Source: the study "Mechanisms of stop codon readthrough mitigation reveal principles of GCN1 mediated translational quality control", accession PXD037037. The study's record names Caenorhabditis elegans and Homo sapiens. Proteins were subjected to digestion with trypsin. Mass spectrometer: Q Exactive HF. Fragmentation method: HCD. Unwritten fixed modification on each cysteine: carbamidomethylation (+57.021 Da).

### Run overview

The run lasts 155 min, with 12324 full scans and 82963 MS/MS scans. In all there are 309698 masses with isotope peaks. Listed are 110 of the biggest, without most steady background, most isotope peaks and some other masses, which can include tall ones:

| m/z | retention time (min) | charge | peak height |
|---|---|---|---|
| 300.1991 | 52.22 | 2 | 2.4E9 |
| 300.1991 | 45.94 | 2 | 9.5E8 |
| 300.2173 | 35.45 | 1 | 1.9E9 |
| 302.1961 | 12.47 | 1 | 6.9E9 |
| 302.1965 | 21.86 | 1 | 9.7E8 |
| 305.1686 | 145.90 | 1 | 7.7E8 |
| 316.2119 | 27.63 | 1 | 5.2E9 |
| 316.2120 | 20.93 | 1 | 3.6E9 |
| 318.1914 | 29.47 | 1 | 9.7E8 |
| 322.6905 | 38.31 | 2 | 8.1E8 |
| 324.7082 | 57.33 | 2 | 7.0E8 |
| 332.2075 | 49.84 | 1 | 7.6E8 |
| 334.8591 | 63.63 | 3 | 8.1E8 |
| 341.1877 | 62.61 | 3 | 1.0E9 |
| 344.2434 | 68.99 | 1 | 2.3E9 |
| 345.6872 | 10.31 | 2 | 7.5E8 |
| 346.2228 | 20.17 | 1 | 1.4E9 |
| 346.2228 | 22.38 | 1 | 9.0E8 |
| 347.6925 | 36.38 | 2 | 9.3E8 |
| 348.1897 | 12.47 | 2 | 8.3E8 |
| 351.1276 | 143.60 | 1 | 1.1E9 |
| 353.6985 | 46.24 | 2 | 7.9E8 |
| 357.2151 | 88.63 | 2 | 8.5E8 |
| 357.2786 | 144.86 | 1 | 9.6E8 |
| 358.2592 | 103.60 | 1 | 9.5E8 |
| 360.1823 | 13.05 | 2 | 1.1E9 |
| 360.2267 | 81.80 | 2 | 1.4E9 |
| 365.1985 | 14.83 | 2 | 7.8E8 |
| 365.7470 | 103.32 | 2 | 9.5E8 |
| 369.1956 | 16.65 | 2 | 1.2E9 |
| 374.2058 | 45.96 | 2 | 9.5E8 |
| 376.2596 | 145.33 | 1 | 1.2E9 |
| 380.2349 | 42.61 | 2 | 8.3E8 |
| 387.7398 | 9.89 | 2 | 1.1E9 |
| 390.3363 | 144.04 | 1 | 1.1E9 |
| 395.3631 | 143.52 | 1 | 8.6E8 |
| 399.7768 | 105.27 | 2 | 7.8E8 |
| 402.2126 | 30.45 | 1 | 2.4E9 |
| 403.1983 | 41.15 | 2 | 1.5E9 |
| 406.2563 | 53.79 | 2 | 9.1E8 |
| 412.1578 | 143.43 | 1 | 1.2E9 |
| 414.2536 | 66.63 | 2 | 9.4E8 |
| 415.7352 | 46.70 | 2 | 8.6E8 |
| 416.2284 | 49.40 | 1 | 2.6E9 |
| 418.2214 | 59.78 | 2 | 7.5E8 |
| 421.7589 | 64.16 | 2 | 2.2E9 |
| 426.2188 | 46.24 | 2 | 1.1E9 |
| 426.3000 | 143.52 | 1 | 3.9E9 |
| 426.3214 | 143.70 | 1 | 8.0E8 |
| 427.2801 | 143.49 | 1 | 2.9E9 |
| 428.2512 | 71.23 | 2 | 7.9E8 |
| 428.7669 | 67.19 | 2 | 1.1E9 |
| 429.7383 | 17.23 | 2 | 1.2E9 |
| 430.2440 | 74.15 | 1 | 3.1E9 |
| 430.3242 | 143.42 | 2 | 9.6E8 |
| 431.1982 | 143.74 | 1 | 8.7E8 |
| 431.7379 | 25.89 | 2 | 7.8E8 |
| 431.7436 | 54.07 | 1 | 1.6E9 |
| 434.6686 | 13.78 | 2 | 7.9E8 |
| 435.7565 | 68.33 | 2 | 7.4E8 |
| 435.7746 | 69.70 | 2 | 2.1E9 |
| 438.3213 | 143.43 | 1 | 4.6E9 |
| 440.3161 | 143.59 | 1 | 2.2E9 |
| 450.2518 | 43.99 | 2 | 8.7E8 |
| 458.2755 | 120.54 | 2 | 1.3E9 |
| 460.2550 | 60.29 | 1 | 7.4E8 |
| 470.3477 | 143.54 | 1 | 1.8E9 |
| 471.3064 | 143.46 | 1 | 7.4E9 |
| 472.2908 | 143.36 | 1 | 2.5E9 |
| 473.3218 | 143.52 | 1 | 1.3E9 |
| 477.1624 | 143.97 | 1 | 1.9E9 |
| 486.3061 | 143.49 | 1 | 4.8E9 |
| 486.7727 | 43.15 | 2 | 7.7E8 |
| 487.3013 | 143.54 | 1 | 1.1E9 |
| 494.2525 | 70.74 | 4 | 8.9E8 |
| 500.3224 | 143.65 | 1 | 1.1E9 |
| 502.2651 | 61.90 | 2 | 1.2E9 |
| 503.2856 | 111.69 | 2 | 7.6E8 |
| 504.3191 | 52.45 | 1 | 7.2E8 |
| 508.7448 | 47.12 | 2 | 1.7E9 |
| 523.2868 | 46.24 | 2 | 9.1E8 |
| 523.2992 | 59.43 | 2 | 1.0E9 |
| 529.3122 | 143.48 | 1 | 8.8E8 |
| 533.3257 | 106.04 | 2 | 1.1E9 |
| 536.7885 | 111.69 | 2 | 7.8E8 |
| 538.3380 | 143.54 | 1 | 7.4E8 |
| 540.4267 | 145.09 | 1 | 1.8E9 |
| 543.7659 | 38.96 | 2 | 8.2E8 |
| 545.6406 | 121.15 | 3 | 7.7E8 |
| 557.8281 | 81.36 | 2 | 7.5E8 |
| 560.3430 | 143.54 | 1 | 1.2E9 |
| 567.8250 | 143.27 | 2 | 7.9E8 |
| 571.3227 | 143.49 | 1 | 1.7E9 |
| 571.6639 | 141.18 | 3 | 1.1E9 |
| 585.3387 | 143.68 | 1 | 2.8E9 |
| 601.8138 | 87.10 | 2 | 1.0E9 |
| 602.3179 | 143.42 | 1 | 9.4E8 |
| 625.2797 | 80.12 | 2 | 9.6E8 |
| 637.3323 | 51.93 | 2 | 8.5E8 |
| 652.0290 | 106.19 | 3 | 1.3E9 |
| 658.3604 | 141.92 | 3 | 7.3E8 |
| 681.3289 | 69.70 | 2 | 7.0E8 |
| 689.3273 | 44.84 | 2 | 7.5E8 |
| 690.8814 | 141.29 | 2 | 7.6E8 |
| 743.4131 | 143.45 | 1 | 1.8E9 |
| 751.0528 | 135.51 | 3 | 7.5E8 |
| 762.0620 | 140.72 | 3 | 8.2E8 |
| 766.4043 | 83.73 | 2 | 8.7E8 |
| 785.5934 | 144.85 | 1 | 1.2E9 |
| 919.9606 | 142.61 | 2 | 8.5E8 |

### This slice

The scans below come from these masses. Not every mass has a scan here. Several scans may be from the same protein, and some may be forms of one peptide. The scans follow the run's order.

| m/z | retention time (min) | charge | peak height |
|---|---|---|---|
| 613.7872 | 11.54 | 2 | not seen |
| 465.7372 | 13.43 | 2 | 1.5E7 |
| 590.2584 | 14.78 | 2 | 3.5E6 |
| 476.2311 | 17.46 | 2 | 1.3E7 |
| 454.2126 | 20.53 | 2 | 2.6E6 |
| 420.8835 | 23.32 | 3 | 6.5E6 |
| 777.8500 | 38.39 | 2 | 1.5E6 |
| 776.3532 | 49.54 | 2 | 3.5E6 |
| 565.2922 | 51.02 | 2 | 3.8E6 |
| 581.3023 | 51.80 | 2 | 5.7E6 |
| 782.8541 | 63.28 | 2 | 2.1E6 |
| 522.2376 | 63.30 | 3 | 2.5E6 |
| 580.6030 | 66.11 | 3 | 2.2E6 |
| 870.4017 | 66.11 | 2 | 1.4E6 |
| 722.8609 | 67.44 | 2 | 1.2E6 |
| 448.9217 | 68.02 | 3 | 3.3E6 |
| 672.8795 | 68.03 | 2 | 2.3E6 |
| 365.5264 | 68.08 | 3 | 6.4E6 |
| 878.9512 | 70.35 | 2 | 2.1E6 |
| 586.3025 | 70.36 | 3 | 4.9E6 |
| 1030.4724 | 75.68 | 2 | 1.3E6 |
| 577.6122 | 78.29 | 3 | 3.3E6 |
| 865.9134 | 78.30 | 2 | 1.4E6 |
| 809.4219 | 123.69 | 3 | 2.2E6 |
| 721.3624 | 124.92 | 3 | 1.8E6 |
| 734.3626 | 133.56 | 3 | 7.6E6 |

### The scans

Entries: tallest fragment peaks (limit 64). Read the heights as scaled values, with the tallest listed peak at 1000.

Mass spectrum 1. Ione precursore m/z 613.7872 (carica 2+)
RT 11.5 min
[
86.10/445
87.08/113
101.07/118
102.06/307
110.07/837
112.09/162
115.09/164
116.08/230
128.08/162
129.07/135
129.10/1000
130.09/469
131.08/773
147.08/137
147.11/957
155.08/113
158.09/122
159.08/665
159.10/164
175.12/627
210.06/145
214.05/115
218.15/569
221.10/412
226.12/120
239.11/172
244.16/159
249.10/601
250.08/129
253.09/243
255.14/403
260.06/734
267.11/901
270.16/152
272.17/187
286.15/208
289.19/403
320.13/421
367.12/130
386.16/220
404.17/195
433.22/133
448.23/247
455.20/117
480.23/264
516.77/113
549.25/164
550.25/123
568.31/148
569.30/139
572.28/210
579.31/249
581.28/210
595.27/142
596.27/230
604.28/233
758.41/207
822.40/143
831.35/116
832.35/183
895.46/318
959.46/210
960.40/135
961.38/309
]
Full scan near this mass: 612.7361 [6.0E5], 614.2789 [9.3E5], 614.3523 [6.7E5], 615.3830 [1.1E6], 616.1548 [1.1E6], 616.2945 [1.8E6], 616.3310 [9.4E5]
Peak labels:
86.10	imm(L/I)
102.06	a1
110.07	imm(H)
129.10	y1-H2O
130.09	y1-NH3
147.11	y1
218.15	y2
239.11	a2
249.10	b2-H2O
267.11	b2
289.19	y3
386.16	b3-H2O
404.17	b3
448.23	y9-CH4SO²⁺
480.23	y9²⁺
581.28	p-CH4SO²⁺
604.28	p-H2O²⁺
758.41	y8-CH4SO
822.40	y8
895.46	y9-CH4SO
959.46	y9
Putative IDs:
#1 EHHDAM[+15.9949]SIAAK as its M+1 isotope (prob. 99%)
From: Spectrin beta chain (sma-1, G5EFW3)

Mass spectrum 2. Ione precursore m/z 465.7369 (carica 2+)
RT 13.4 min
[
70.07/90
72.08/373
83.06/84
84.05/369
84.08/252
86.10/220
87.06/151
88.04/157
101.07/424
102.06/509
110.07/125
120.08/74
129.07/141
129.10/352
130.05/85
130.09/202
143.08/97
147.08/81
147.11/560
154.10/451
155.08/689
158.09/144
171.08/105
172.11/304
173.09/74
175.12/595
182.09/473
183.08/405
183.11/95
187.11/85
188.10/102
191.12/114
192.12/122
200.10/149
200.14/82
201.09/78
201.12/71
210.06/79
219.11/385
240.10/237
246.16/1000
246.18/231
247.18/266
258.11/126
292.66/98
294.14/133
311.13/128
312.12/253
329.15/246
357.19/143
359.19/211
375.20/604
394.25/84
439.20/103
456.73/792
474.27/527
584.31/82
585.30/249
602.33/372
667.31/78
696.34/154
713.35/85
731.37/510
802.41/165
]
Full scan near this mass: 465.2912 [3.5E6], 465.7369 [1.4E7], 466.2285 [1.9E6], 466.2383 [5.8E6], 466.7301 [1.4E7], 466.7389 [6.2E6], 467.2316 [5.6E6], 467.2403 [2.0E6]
Peak labels:
72.08	imm(V)
84.05	imm(E-H2O)
101.07	a1
102.06	imm(E)
158.09	y1-NH3
172.11	a2
173.09	int(AE-CO)
175.12	y1
182.09	b2-H2O
183.08	b2-NH3
200.10	b2
201.09	int(AE)
240.10	int(EQ-H2O)
246.16	y2
258.11	int(EQ)
292.66	y5-H2O²⁺
311.13	b3-H2O
312.12	b3-NH3
329.15	b3
357.19	y3-H2O
375.20	y3
439.20	b4-H2O
456.73	p-H2O²⁺
474.27	y4
584.31	y5-H2O
585.30	y5-NH3
602.33	y5
667.31	b6-H2O
731.37	y6
802.41	y7
Putative IDs:
#1 QAEQVEAR (prob. 99%)
From: Spectrin beta chain (sma-1, G5EFW3)

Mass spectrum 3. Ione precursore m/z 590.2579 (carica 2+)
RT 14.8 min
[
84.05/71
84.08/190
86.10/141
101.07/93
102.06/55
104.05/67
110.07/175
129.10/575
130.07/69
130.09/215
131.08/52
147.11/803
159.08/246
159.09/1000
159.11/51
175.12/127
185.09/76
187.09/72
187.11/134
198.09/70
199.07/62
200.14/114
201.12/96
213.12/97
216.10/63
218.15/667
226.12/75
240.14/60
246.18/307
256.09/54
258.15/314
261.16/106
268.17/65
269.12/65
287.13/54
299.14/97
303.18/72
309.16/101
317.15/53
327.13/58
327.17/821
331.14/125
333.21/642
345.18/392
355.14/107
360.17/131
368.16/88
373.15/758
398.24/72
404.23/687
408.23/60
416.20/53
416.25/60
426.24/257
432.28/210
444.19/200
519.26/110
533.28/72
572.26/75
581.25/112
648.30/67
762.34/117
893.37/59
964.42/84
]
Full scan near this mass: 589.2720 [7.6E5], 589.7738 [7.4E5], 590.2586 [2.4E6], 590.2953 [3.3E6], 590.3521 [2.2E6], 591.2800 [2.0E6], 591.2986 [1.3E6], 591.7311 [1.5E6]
Peak labels:
84.05	imm(E-H2O)
101.07	a1
102.06	imm(E)
104.05	imm(M)
175.12	y1
198.09	b2-H2O
199.07	b2-NH3
216.10	b2
269.12	b3-H2O
287.13	b3
303.18	y2
533.28	y4
581.25	p-H2O²⁺
648.30	y5
762.34	y6
893.37	y7
964.42	y8
Putative IDs:
#1 QSAMNDTEQR (prob. 90%)
From: Spectrin beta chain (sma-1, G5EFW3)

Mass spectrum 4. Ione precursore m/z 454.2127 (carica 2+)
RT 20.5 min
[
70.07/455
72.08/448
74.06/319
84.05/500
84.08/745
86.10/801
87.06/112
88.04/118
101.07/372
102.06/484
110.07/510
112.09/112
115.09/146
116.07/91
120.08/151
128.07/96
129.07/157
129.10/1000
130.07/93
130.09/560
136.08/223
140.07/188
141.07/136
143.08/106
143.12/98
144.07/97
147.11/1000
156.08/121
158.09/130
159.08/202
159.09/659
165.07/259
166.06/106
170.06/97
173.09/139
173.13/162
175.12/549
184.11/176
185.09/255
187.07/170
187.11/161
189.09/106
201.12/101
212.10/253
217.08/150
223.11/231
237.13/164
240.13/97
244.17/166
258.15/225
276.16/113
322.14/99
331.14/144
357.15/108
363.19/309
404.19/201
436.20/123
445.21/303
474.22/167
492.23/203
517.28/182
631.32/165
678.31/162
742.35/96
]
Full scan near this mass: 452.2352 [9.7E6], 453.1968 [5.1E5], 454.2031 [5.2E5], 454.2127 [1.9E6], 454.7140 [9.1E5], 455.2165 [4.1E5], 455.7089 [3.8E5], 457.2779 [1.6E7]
Peak labels:
74.06	imm(T)
84.05	imm(E-H2O)
84.08	imm(K-NH3)
101.07	a1
102.06	imm(E)
129.10	y1-H2O
130.09	y1-NH3
147.11	y1
159.09	imm(W)
212.10	b2-H2O
258.15	y2-H2O
276.16	y2
331.14	y5-NH3²⁺
363.19	y3
445.21	p-H2O²⁺
474.22	y4-H2O
492.23	y4
678.31	y5
Putative IDs:
#1 QTWESEK (prob. 98%)
From: Spectrin beta chain (sma-1, G5EFW3)

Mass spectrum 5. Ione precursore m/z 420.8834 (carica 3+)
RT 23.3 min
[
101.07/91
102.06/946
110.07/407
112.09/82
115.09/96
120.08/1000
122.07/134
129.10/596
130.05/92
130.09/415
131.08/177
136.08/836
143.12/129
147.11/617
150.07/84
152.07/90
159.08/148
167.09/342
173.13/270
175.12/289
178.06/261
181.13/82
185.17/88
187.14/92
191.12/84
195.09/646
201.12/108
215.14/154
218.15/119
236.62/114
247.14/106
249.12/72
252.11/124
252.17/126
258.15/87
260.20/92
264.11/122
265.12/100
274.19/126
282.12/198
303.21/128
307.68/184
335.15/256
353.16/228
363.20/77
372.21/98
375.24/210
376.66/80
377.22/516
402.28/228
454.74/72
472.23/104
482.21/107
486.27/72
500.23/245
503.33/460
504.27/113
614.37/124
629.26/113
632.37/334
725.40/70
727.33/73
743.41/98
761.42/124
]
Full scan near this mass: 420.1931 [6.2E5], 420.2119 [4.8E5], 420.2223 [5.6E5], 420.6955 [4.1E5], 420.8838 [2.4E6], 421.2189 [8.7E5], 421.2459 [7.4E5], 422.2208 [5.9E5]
Peak labels:
102.06	imm(E)
110.07	imm(H)
112.09	imm(R-NH3)
120.08	imm(F)
129.10	y1-H2O
130.09	y1-NH3
131.08	int(SA-CO)
147.11	y1
159.08	int(SA)
167.09	a2
173.13	int(TV-CO)
195.09	b2
201.12	int(TV)
252.17	y4²⁺
264.11	b3-H2O
282.12	b3
303.21	y2
307.68	y5-H2O²⁺
335.15	b4-H2O
353.16	b4
372.21	y6-H2O²⁺
402.28	y3
454.74	y7²⁺
472.23	a5
482.21	b5-H2O
486.27	int(ETVR)
500.23	b5
503.33	y4
614.37	y5-H2O
629.26	b6
632.37	y5
743.41	y6-H2O
761.42	y6
Putative IDs:
#1 GHSAFEETVRK (prob. 99%)
From: Spectrin beta chain (sma-1, G5EFW3)

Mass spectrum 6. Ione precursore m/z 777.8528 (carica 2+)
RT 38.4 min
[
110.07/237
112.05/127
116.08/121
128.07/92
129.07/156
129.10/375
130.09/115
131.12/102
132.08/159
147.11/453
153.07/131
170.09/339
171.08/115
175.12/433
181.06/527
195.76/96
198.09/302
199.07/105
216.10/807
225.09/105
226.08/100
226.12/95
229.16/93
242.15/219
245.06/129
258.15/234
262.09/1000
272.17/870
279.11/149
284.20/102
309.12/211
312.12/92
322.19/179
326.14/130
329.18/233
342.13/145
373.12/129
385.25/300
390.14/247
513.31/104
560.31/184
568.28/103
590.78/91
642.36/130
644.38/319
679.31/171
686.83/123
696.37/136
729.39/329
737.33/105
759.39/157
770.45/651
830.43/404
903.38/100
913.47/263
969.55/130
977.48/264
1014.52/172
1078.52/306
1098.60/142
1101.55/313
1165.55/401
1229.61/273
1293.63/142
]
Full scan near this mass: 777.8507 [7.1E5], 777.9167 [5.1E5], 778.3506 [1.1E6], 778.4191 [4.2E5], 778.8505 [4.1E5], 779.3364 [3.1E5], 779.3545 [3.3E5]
Peak labels:
175.12	y1
198.09	b2-CH4SO
245.06	b2-NH3
262.09	b2
272.17	y2
326.14	b3-CH4SO
373.12	b3-NH3
385.25	y3
390.14	b3
513.31	y4
642.36	y5
729.39	y6
830.43	y7
913.47	y8-CH4SO
977.48	y8
1014.52	y9-CH4SO
1078.52	y9
1101.55	y10-CH4SO
1165.55	y10
1229.61	y11-CH4SO
1293.63	y11
Putative IDs:
#1 NM[+15.9949]QSTM[+15.9949]TSEQLPR (prob. 99%)
From: Spectrin beta chain (sma-1, G5EFW3)

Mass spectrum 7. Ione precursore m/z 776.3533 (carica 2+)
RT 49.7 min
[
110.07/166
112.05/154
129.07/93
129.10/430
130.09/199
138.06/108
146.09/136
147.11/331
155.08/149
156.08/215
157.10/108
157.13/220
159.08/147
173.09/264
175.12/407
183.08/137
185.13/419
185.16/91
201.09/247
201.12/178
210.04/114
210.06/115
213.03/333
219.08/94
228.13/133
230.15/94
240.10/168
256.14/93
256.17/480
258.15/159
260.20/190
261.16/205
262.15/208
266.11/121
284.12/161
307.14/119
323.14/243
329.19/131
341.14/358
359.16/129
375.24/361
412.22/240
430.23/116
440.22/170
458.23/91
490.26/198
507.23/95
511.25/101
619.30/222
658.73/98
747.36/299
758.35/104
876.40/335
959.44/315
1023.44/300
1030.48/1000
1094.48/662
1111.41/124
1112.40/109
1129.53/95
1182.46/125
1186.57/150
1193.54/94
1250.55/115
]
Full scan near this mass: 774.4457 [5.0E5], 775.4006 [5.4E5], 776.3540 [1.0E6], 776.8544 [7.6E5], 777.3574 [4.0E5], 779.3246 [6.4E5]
Peak labels:
173.09	a2
175.12	y1
183.08	b2-H2O
201.09	b2
228.13	int(GVA)
258.15	int(TGV)
262.15	y2
284.12	b3-H2O
341.14	b4-H2O
359.16	b4
375.24	y3
430.23	a5
440.22	b5-H2O
458.23	b5
490.26	y4
511.25	b6-H2O
619.30	y5
747.36	y6
876.40	y7
959.44	y8-CH4SO
1023.44	y8
1030.48	y9-CH4SO
1094.48	y9
1186.57	y11-CH4SO
1193.54	y10
1250.55	y11
Putative IDs:
#1 EATGVAM[+15.9949]EQEDLSR (prob. 99%)
From: Spectrin beta chain (sma-1, G5EFW3)

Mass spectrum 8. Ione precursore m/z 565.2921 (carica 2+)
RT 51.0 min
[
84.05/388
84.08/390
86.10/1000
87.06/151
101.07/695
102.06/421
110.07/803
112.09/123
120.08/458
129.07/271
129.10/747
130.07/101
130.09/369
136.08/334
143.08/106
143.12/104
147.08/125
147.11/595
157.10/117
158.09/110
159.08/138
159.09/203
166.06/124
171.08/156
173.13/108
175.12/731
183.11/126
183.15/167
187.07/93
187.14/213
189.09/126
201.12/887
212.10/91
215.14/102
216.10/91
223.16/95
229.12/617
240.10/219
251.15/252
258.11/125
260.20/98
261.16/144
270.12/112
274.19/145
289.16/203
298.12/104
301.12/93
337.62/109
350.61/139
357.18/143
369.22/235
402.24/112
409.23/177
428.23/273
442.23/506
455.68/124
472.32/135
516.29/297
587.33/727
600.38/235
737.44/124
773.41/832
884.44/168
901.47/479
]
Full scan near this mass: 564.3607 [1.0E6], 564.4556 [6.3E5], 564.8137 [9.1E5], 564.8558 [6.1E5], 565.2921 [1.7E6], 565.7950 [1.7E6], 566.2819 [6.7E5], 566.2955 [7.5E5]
Peak labels:
84.05	imm(E-H2O)
87.06	imm(N)
101.07	imm(Q)
102.06	imm(E)
112.09	imm(R-NH3)
158.09	y1-NH3
159.09	imm(W)
175.12	y1
201.12	a2
229.12	b2
274.19	y2
357.18	b3
402.24	y3
516.29	y4
587.33	y5
773.41	y6
884.44	y7-NH3
901.47	y7
Putative IDs:
#1 VEQWANQVR (prob. 99%)
From: Spectrin beta chain (sma-1, G5EFW3)

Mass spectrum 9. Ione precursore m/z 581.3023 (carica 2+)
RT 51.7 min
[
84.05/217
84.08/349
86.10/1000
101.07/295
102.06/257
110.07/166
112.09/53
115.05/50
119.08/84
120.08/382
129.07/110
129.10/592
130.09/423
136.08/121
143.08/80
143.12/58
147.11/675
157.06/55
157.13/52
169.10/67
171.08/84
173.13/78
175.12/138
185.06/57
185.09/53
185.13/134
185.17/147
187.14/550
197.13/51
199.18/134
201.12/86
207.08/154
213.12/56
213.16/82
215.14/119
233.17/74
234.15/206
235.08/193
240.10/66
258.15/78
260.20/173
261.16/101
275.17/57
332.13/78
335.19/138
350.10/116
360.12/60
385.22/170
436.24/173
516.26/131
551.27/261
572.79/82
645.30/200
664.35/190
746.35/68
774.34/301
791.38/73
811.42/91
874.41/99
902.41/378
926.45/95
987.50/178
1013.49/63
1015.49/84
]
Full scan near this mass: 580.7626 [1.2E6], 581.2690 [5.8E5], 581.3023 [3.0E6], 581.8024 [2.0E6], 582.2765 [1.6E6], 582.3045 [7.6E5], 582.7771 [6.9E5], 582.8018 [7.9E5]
Peak labels:
84.05	imm(E-H2O)
84.08	imm(K-NH3)
86.10	imm(L/I)
101.07	imm(Q)
102.06	imm(E)
112.09	imm(R-NH3)
129.10	y1-H2O
130.09	y1-NH3
147.11	y1
260.20	y2
385.22	b3
516.26	b4
572.79	p-NH3²⁺
645.30	b5
746.35	a6
774.34	b6
874.41	a7
902.41	b7
987.50	a8
1015.49	b8
Putative IDs:
#1 RLDMEEQLK (prob. 99%)
From: Spectrin beta chain (sma-1, G5EFW3)

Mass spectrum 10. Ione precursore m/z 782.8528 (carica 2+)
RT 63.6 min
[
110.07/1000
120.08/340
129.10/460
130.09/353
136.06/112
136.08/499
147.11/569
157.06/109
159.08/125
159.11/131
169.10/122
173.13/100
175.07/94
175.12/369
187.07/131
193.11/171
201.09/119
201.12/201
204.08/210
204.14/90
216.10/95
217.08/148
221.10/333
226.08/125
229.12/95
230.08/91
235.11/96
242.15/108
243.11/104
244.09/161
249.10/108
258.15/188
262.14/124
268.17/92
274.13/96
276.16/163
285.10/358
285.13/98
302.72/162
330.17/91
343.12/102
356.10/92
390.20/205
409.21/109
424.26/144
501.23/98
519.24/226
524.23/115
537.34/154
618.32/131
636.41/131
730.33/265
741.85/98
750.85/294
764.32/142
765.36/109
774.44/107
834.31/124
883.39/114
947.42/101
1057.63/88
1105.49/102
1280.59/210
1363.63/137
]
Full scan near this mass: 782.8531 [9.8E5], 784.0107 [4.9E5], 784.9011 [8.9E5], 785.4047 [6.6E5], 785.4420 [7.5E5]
Peak labels:
110.07	imm(H)
120.08	imm(F)
129.10	y1-H2O
130.09	y1-NH3
147.11	y1
221.10	b2-CH4SO
258.15	y2-H2O
276.16	y2
285.10	b2
330.17	int(SEL)
390.20	y3
501.23	y4-H2O
519.24	y4
618.32	y5
750.85	p-CH4SO²⁺
834.31	b7
1280.59	y11
1363.63	y12-CH4SO
Putative IDs:
#1 HM[+15.9949]AFDSELVENEK (prob. 99%)
From: Spectrin beta chain (sma-1, G5EFW3)

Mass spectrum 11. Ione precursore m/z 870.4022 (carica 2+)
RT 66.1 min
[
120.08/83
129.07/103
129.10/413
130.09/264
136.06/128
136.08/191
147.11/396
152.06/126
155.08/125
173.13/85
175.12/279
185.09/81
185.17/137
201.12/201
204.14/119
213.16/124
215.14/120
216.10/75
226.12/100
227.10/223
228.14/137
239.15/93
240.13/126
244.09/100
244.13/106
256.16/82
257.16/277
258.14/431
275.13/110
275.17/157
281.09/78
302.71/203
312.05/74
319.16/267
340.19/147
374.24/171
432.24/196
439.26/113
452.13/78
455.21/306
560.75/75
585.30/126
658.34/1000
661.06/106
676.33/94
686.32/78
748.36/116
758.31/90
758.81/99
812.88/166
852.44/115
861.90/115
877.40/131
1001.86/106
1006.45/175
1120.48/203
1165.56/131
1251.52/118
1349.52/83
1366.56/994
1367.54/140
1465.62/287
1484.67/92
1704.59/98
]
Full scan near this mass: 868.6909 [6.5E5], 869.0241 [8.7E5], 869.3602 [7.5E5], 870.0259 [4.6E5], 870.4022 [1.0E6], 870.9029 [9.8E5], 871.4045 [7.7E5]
Peak labels:
129.10	y1-H2O
130.09	y1-NH3
136.08	imm(Y)
147.11	y1
257.16	y2-H2O
258.14	y2-NH3
275.17	y2
374.24	y3
560.75	b9²⁺
585.30	b5
748.36	b6
812.88	y13²⁺
877.40	b7
1006.45	b8
1120.48	b9
1251.52	b10
1349.52	b11-NH3
1366.56	b11
1465.62	b12
Putative IDs:
#1 DRAELYEENMDVQK (prob. 99%)
From: Spectrin beta chain (sma-1, G5EFW3)

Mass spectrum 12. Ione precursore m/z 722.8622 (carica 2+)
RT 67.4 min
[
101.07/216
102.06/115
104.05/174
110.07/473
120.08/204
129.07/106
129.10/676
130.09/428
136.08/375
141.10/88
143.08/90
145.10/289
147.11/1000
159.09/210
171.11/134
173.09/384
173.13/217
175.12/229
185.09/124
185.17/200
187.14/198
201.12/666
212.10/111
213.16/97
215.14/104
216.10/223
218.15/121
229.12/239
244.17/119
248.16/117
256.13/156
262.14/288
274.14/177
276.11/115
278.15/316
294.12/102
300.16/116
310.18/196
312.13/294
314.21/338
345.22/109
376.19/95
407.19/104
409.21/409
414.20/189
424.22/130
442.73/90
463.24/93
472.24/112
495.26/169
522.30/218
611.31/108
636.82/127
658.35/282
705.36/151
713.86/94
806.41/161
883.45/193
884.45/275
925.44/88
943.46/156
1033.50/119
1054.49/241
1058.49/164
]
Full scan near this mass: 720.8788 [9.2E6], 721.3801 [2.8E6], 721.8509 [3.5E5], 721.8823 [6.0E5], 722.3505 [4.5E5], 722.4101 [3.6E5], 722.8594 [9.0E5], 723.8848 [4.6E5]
Peak labels:
102.06	imm(E)
104.05	imm(M)
110.07	imm(H)
129.10	y1-H2O
130.09	y1-NH3
145.10	a2
147.11	y1
173.09	b2
256.13	b3-H2O
274.14	b3
278.15	y2
463.24	y8-H2O²⁺
472.24	y8²⁺
636.82	y11²⁺
705.36	y6
713.86	p-H2O²⁺
806.41	y7
925.44	b9
943.46	y8
1054.49	b10
1058.49	y9
Putative IDs:
#1 TATLDHTANELMK (prob. 99%)
From: Spectrin beta chain (sma-1, G5EFW3)

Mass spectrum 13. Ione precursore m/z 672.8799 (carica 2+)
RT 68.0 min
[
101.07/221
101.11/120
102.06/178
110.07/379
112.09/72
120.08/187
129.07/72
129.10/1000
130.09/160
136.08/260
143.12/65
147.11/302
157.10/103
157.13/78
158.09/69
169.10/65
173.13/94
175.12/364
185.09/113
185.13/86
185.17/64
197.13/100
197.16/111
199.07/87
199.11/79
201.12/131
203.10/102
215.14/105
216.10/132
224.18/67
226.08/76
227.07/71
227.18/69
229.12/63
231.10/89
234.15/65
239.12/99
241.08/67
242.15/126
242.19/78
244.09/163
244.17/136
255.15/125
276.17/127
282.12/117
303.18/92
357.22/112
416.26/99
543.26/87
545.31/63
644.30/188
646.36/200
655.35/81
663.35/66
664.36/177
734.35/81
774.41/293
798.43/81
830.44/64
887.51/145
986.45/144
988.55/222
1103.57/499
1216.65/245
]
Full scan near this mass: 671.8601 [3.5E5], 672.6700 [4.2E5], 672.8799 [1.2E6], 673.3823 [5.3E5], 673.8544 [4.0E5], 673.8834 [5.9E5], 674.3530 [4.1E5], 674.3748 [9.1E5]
Peak labels:
101.07	imm(Q)
101.11	a1
102.06	imm(E)
112.09	imm(R-NH3)
158.09	y1-NH3
175.12	y1
224.18	b2-H2O
242.15	int(IAG)
242.19	b2
303.18	y3
357.22	b3
416.26	y4
545.31	y5
646.36	y6
664.36	p-NH3²⁺
774.41	y7
887.51	y8
988.55	y9
1103.57	y10
1216.65	y11
Putative IDs:
#1 KLDTLQTEIAGR (prob. 99%)
From: Spectrin beta chain (sma-1, G5EFW3)

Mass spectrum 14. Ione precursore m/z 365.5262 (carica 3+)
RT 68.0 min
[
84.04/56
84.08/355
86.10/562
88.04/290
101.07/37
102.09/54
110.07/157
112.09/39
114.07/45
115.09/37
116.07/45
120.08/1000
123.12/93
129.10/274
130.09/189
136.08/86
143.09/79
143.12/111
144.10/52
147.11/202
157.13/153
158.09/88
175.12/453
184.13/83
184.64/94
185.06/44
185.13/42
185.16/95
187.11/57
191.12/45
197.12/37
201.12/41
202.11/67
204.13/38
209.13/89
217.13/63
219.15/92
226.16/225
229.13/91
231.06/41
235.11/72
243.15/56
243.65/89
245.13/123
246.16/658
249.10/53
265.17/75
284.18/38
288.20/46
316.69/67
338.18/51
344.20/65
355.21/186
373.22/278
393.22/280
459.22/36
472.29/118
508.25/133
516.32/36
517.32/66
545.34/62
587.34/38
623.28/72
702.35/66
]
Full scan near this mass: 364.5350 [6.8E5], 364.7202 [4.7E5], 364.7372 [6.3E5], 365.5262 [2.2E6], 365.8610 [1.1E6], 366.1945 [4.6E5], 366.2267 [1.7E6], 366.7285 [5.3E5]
Peak labels:
84.08	imm(K-NH3)
88.04	imm(D)
112.09	imm(R-NH3)
120.08	imm(F)
158.09	y1-NH3
175.12	y1
197.12	y3²⁺
209.13	b2-NH3
217.13	int(PF-CO)
226.16	b2
229.13	y2-NH3
231.06	int(DD)
245.13	int(PF)
246.16	y2
344.20	int(PFV)
355.21	b3-H2O
373.22	b3
393.22	y3
459.22	int(PFVD)
472.29	b4
508.25	y4
623.28	y5
702.35	b6
Putative IDs:
#1 KPFVDDFAR (prob. 99%)
From: Spectrin beta chain (sma-1, G5EFW3)

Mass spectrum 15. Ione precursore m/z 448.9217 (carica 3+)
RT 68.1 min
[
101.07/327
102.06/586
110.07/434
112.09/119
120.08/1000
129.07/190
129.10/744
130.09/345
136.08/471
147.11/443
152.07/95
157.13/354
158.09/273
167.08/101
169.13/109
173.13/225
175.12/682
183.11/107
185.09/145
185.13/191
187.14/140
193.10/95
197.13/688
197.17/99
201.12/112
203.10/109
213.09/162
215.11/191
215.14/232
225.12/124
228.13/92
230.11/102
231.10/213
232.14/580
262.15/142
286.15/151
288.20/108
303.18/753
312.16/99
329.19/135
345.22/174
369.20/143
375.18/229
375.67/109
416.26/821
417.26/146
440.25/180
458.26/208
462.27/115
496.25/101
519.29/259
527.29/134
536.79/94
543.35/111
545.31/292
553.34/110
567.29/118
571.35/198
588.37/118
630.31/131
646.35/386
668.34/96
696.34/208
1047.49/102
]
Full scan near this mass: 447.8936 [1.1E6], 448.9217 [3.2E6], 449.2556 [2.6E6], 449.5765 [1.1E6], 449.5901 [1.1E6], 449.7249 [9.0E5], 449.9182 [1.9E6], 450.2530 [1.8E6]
The same neutral mass as scan 13, in a different charge state and at about the same time. Shared peaks include that scan's y1, y3, y4, y5 and y6.
Peak labels:
101.07	imm(Q)
102.06	imm(E)
112.09	imm(R-NH3)
158.09	y1-NH3
175.12	y1
215.11	y2-NH3
232.14	y2
286.15	y3-NH3
303.18	y3
416.26	y4
440.25	b4-H2O
458.26	b4
527.29	y5-H2O
543.35	a5
545.31	y5
553.34	b5-H2O
571.35	b5
646.35	y6
Putative IDs:
#1 KLDTLQTEIAGR (prob. 99%)
From: Spectrin beta chain (sma-1, G5EFW3)

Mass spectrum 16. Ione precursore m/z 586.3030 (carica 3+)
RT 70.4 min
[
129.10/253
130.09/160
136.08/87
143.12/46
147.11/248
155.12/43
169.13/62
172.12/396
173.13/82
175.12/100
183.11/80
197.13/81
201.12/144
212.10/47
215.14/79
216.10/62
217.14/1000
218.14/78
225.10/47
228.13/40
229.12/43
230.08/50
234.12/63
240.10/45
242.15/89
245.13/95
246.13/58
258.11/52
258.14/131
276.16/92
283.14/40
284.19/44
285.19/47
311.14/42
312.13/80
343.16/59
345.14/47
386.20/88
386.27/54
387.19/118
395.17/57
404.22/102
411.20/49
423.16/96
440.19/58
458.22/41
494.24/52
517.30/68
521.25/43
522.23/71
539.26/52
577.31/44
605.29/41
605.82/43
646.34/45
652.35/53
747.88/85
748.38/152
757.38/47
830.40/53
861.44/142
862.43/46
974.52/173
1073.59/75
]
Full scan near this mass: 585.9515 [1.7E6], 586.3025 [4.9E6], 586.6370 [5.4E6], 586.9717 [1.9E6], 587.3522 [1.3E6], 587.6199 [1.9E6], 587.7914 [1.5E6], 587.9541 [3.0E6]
Peak labels:
129.10	y1-H2O
130.09	y1-NH3
147.11	y1
173.13	int(LS-CO)
183.11	int(LS-H2O)
201.12	int(LS)
216.10	int(QS)
217.14	a2
225.10	int(SH)
240.10	int(QE-H2O)
242.15	int(IQ)
245.13	b2
258.11	int(QE)
258.14	y2-H2O
276.16	y2
312.13	int(SSH)
345.14	int(SQE)
386.20	y3-H2O
387.19	y3-NH3
404.22	y3
411.20	int(SSHV)
440.19	int(QSSH)
458.22	int(LSQE)
517.30	y4
605.82	y10²⁺
646.34	y5
747.88	y13-H2O²⁺
748.38	y13-NH3²⁺
757.38	y6-NH3
861.44	y7
974.52	y8
1073.59	y9
Putative IDs:
#1 MIQSSHVLSQEIQEK (prob. 99%)
From: Spectrin beta chain (sma-1, G5EFW3)

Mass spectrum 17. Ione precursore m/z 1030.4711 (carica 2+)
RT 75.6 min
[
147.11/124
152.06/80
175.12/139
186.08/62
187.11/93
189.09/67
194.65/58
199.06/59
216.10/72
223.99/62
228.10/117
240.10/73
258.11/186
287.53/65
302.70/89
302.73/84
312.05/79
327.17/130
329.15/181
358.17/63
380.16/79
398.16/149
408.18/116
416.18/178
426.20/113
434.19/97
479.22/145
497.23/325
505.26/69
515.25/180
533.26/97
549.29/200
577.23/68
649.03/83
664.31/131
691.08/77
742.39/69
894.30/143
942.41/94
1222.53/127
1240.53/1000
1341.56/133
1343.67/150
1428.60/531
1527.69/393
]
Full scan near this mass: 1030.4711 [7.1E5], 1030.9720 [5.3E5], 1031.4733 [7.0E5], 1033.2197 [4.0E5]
Peak labels:
147.11	y1
187.11	int(SV)
189.09	b2
258.11	b3-H2O
329.15	b4-H2O
416.18	b5-H2O
434.19	b5
515.25	b6-H2O
533.26	b6
549.29	y5
664.31	y6
942.41	y8
1222.53	y11-H2O
1240.53	y11
1341.56	y12
1428.60	y13
1527.69	y14
Putative IDs:
#1 STSASVVSTPSNYDDSDSIK (prob. 99%)
From: Spectrin beta chain (sma-1, G5EFW3)

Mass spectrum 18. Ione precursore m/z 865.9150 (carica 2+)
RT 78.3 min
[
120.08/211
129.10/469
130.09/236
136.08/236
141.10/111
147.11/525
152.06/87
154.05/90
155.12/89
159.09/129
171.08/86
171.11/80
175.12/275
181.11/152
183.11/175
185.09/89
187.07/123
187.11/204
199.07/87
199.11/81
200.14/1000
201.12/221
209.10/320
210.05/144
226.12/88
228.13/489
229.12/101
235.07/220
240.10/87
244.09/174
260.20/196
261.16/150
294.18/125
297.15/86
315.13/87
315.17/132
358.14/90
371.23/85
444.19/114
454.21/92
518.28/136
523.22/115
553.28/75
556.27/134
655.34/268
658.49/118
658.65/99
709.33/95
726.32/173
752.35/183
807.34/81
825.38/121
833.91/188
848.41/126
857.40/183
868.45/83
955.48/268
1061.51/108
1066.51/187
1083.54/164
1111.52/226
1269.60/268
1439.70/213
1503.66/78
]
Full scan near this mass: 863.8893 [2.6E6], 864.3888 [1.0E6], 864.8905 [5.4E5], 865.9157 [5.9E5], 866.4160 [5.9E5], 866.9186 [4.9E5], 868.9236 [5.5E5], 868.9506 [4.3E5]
Peak labels:
129.10	y1-H2O
130.09	y1-NH3
147.11	y1
159.09	imm(W)
183.11	int(IS-H2O)
200.14	a2
201.12	int(IS)
228.13	b2
235.07	int(SM[+15.9949])
260.20	y2
297.15	b3-H2O
315.17	b3
371.23	y3-H2O
444.19	b4-H2O
518.28	y4
655.34	y5
752.35	y12²⁺
833.91	p-CH4SO²⁺
857.40	p-NH3²⁺
868.45	y7
955.48	y8
1066.51	y9-NH3
1083.54	y9
1269.60	y10
1503.66	y12
Putative IDs:
#1 NISM[+15.9949]WQSNVHEELK (prob. 99%)
From: Spectrin beta chain (sma-1, G5EFW3)

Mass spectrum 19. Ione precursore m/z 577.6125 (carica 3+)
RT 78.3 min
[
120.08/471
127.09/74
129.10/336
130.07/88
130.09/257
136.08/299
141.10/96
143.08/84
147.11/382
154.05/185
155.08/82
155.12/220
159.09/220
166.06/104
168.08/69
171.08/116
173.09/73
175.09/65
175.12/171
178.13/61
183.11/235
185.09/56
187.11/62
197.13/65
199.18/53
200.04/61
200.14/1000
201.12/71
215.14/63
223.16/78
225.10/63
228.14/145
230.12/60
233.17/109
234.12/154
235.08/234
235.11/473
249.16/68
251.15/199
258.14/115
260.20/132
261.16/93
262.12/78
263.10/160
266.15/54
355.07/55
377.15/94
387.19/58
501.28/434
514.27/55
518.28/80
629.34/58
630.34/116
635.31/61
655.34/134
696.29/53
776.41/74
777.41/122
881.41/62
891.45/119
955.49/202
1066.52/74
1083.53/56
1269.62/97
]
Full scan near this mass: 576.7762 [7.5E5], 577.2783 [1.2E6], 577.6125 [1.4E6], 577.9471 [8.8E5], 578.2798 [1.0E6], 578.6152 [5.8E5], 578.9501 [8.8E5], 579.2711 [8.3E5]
Same neutral mass as scan 18, in a different charge state and at about the same time. Recurring here: that scan's b2, y1, y2, y4, y5, y8 and y10.
Peak labels:
129.10	y1-H2O
130.09	y1-NH3
147.11	y1
159.09	imm(W)
200.14	a2
228.14	b2
260.20	y2
518.28	y4
635.31	y10²⁺
655.34	y5
955.49	y8
1066.52	y9-NH3
1269.62	y10
Putative IDs:
#1 NISM[+15.9949]WQSNVHEELK (prob. 99%)
From: Spectrin beta chain (sma-1, G5EFW3)

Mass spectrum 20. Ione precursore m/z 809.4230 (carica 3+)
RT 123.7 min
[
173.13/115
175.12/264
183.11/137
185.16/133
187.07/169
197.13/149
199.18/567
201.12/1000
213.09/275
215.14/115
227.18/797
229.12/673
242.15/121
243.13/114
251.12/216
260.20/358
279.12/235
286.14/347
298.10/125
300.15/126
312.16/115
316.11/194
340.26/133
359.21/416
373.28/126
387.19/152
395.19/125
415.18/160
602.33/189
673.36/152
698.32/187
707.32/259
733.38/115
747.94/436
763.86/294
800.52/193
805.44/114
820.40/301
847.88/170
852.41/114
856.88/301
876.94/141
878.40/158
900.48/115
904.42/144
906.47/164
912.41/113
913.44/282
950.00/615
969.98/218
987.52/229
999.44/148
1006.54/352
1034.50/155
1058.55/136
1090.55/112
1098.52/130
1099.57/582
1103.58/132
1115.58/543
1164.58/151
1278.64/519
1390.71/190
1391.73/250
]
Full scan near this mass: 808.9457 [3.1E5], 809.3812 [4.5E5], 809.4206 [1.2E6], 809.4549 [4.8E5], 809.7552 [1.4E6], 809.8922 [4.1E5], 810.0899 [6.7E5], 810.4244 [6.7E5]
Peak labels:
201.12	a2
229.12	b2
260.20	y2
286.14	b3
298.10	int(EGE-H2O)
300.15	int(GEL)
316.11	int(EGE)
340.26	int(LLI)
373.28	y3
387.19	a4
415.18	b4
733.38	y20³⁺
747.94	y13²⁺
906.47	y16²⁺
950.00	y17²⁺
1006.54	y18²⁺
1099.57	y20²⁺
Putative IDs:
#1 VEGELSSDDHGRDILSTELLIK (prob. 90%)
From: Spectrin beta chain (sma-1, G5EFW3)

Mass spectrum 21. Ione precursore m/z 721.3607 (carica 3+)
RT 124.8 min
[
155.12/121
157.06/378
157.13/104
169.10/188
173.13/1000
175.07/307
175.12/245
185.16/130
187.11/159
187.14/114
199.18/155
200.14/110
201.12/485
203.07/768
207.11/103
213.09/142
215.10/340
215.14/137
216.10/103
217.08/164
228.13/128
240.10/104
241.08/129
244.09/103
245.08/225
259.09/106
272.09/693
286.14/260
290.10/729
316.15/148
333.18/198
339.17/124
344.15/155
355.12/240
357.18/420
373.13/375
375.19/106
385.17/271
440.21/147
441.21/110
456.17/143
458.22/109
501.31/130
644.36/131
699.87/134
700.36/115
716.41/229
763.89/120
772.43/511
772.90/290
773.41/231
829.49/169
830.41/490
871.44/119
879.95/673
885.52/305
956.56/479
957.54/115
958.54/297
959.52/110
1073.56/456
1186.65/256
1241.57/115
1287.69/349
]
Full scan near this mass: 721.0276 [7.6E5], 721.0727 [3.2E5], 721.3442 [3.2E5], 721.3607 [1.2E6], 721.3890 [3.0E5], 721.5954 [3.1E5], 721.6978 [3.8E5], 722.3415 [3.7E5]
Peak labels:
173.13	int(SI-CO)
175.07	a2
187.11	int(VD-CO)
187.14	int(TL-CO)
200.14	int(IN-CO)
201.12	int(SI)
203.07	b2
215.10	int(VD)
215.14	int(TL)
217.08	int(DE-CO)
228.13	int(IN)
245.08	int(DE)
272.09	b3-H2O
290.10	b3
316.15	y3-NH3
333.18	y3
339.17	int(EIN-H2O)
344.15	int(VDE)
355.12	int(DEQ-H2O)
357.18	int(EIN)
373.13	int(DEQ)
385.17	b4-H2O
458.22	int(QTLD)
644.36	y11²⁺
699.87	y12-NH3²⁺
716.41	y6
763.89	y13-H2O²⁺
772.90	y13²⁺
829.49	y7
830.41	y14²⁺
871.44	y15-NH3²⁺
879.95	y15²⁺
958.54	y8
1073.56	y9
1186.65	y10
1287.69	y11
Putative IDs:
#1 SDSIVDEQTLDEINRLGEK as its M+1 isotope (prob. 99%)
From: Spectrin beta chain (sma-1, G5EFW3)

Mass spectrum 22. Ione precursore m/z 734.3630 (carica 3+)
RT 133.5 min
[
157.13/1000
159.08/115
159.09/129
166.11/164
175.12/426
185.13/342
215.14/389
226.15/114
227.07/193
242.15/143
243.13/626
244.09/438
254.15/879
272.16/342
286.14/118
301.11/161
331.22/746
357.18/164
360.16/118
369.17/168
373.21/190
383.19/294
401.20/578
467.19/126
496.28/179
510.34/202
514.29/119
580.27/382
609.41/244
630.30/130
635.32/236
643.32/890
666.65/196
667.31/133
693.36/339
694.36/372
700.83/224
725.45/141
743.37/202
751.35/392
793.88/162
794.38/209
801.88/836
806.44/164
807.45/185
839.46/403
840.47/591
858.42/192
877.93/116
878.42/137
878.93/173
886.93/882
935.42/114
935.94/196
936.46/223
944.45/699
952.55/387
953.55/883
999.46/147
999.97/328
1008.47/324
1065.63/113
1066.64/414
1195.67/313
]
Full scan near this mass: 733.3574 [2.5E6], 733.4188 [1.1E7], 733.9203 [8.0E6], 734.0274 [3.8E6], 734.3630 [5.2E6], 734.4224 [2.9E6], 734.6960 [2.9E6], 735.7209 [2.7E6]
Peak labels: no assignments
Putative IDs: unknown

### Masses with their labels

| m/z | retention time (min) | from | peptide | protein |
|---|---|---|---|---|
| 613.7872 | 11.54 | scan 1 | EHHDAM[+15.9949]SIAAK as its M+1 isotope | sma-1 |
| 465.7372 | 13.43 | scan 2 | QAEQVEAR | sma-1 |
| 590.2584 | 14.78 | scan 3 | QSAMNDTEQR | sma-1 |
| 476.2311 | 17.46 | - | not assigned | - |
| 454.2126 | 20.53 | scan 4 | QTWESEK | sma-1 |
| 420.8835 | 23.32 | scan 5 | GHSAFEETVRK | sma-1 |
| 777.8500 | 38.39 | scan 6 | NM[+15.9949]QSTM[+15.9949]TSEQLPR | sma-1 |
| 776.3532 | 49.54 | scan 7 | EATGVAM[+15.9949]EQEDLSR | sma-1 |
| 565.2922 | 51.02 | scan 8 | VEQWANQVR | sma-1 |
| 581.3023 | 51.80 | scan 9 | RLDMEEQLK | sma-1 |
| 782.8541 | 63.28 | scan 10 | HM[+15.9949]AFDSELVENEK | sma-1 |
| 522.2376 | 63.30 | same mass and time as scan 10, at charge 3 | HM[+15.9949]AFDSELVENEK | sma-1 |
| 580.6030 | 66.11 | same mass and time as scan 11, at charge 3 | DRAELYEENMDVQK | sma-1 |
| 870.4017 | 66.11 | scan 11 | DRAELYEENMDVQK | sma-1 |
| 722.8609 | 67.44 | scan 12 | TATLDHTANELMK | sma-1 |
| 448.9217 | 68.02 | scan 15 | KLDTLQTEIAGR | sma-1 |
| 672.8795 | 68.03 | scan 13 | KLDTLQTEIAGR | sma-1 |
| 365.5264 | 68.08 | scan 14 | KPFVDDFAR | sma-1 |
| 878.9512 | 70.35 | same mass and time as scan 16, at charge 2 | MIQSSHVLSQEIQEK | sma-1 |
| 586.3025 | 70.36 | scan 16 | MIQSSHVLSQEIQEK | sma-1 |
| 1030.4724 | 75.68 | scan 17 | STSASVVSTPSNYDDSDSIK | sma-1 |
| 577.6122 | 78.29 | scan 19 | NISM[+15.9949]WQSNVHEELK | sma-1 |
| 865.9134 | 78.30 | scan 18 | NISM[+15.9949]WQSNVHEELK | sma-1 |
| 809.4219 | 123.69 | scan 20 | VEGELSSDDHGRDILSTELLIK | sma-1 |
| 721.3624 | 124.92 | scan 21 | SDSIVDEQTLDEINRLGEK as its M+1 isotope | sma-1 |
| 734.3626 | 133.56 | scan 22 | not assigned | - |

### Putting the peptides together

- Scans 1, 2, 3, 4, 5, 6, 7, 8, 9, 10, 11, 12, 13, 14, 15, 16, 17, 18, 19, 20 and 21: 19 peptides of Spectrin beta chain (sma-1, G5EFW3). These scans cover residues 2249-2261, 2269-2282, 2454-2472, 2631-2639, 2712-2718, 2766-2776, 2872-2884, 2955-2988, 3016-3023, 3095-3104, 3218-3228, 3380-3393, 3445-3453, 3488-3500, 3523-3531, 3536-3550, 3567-3580 and 4127-4146 of its 4166 residues.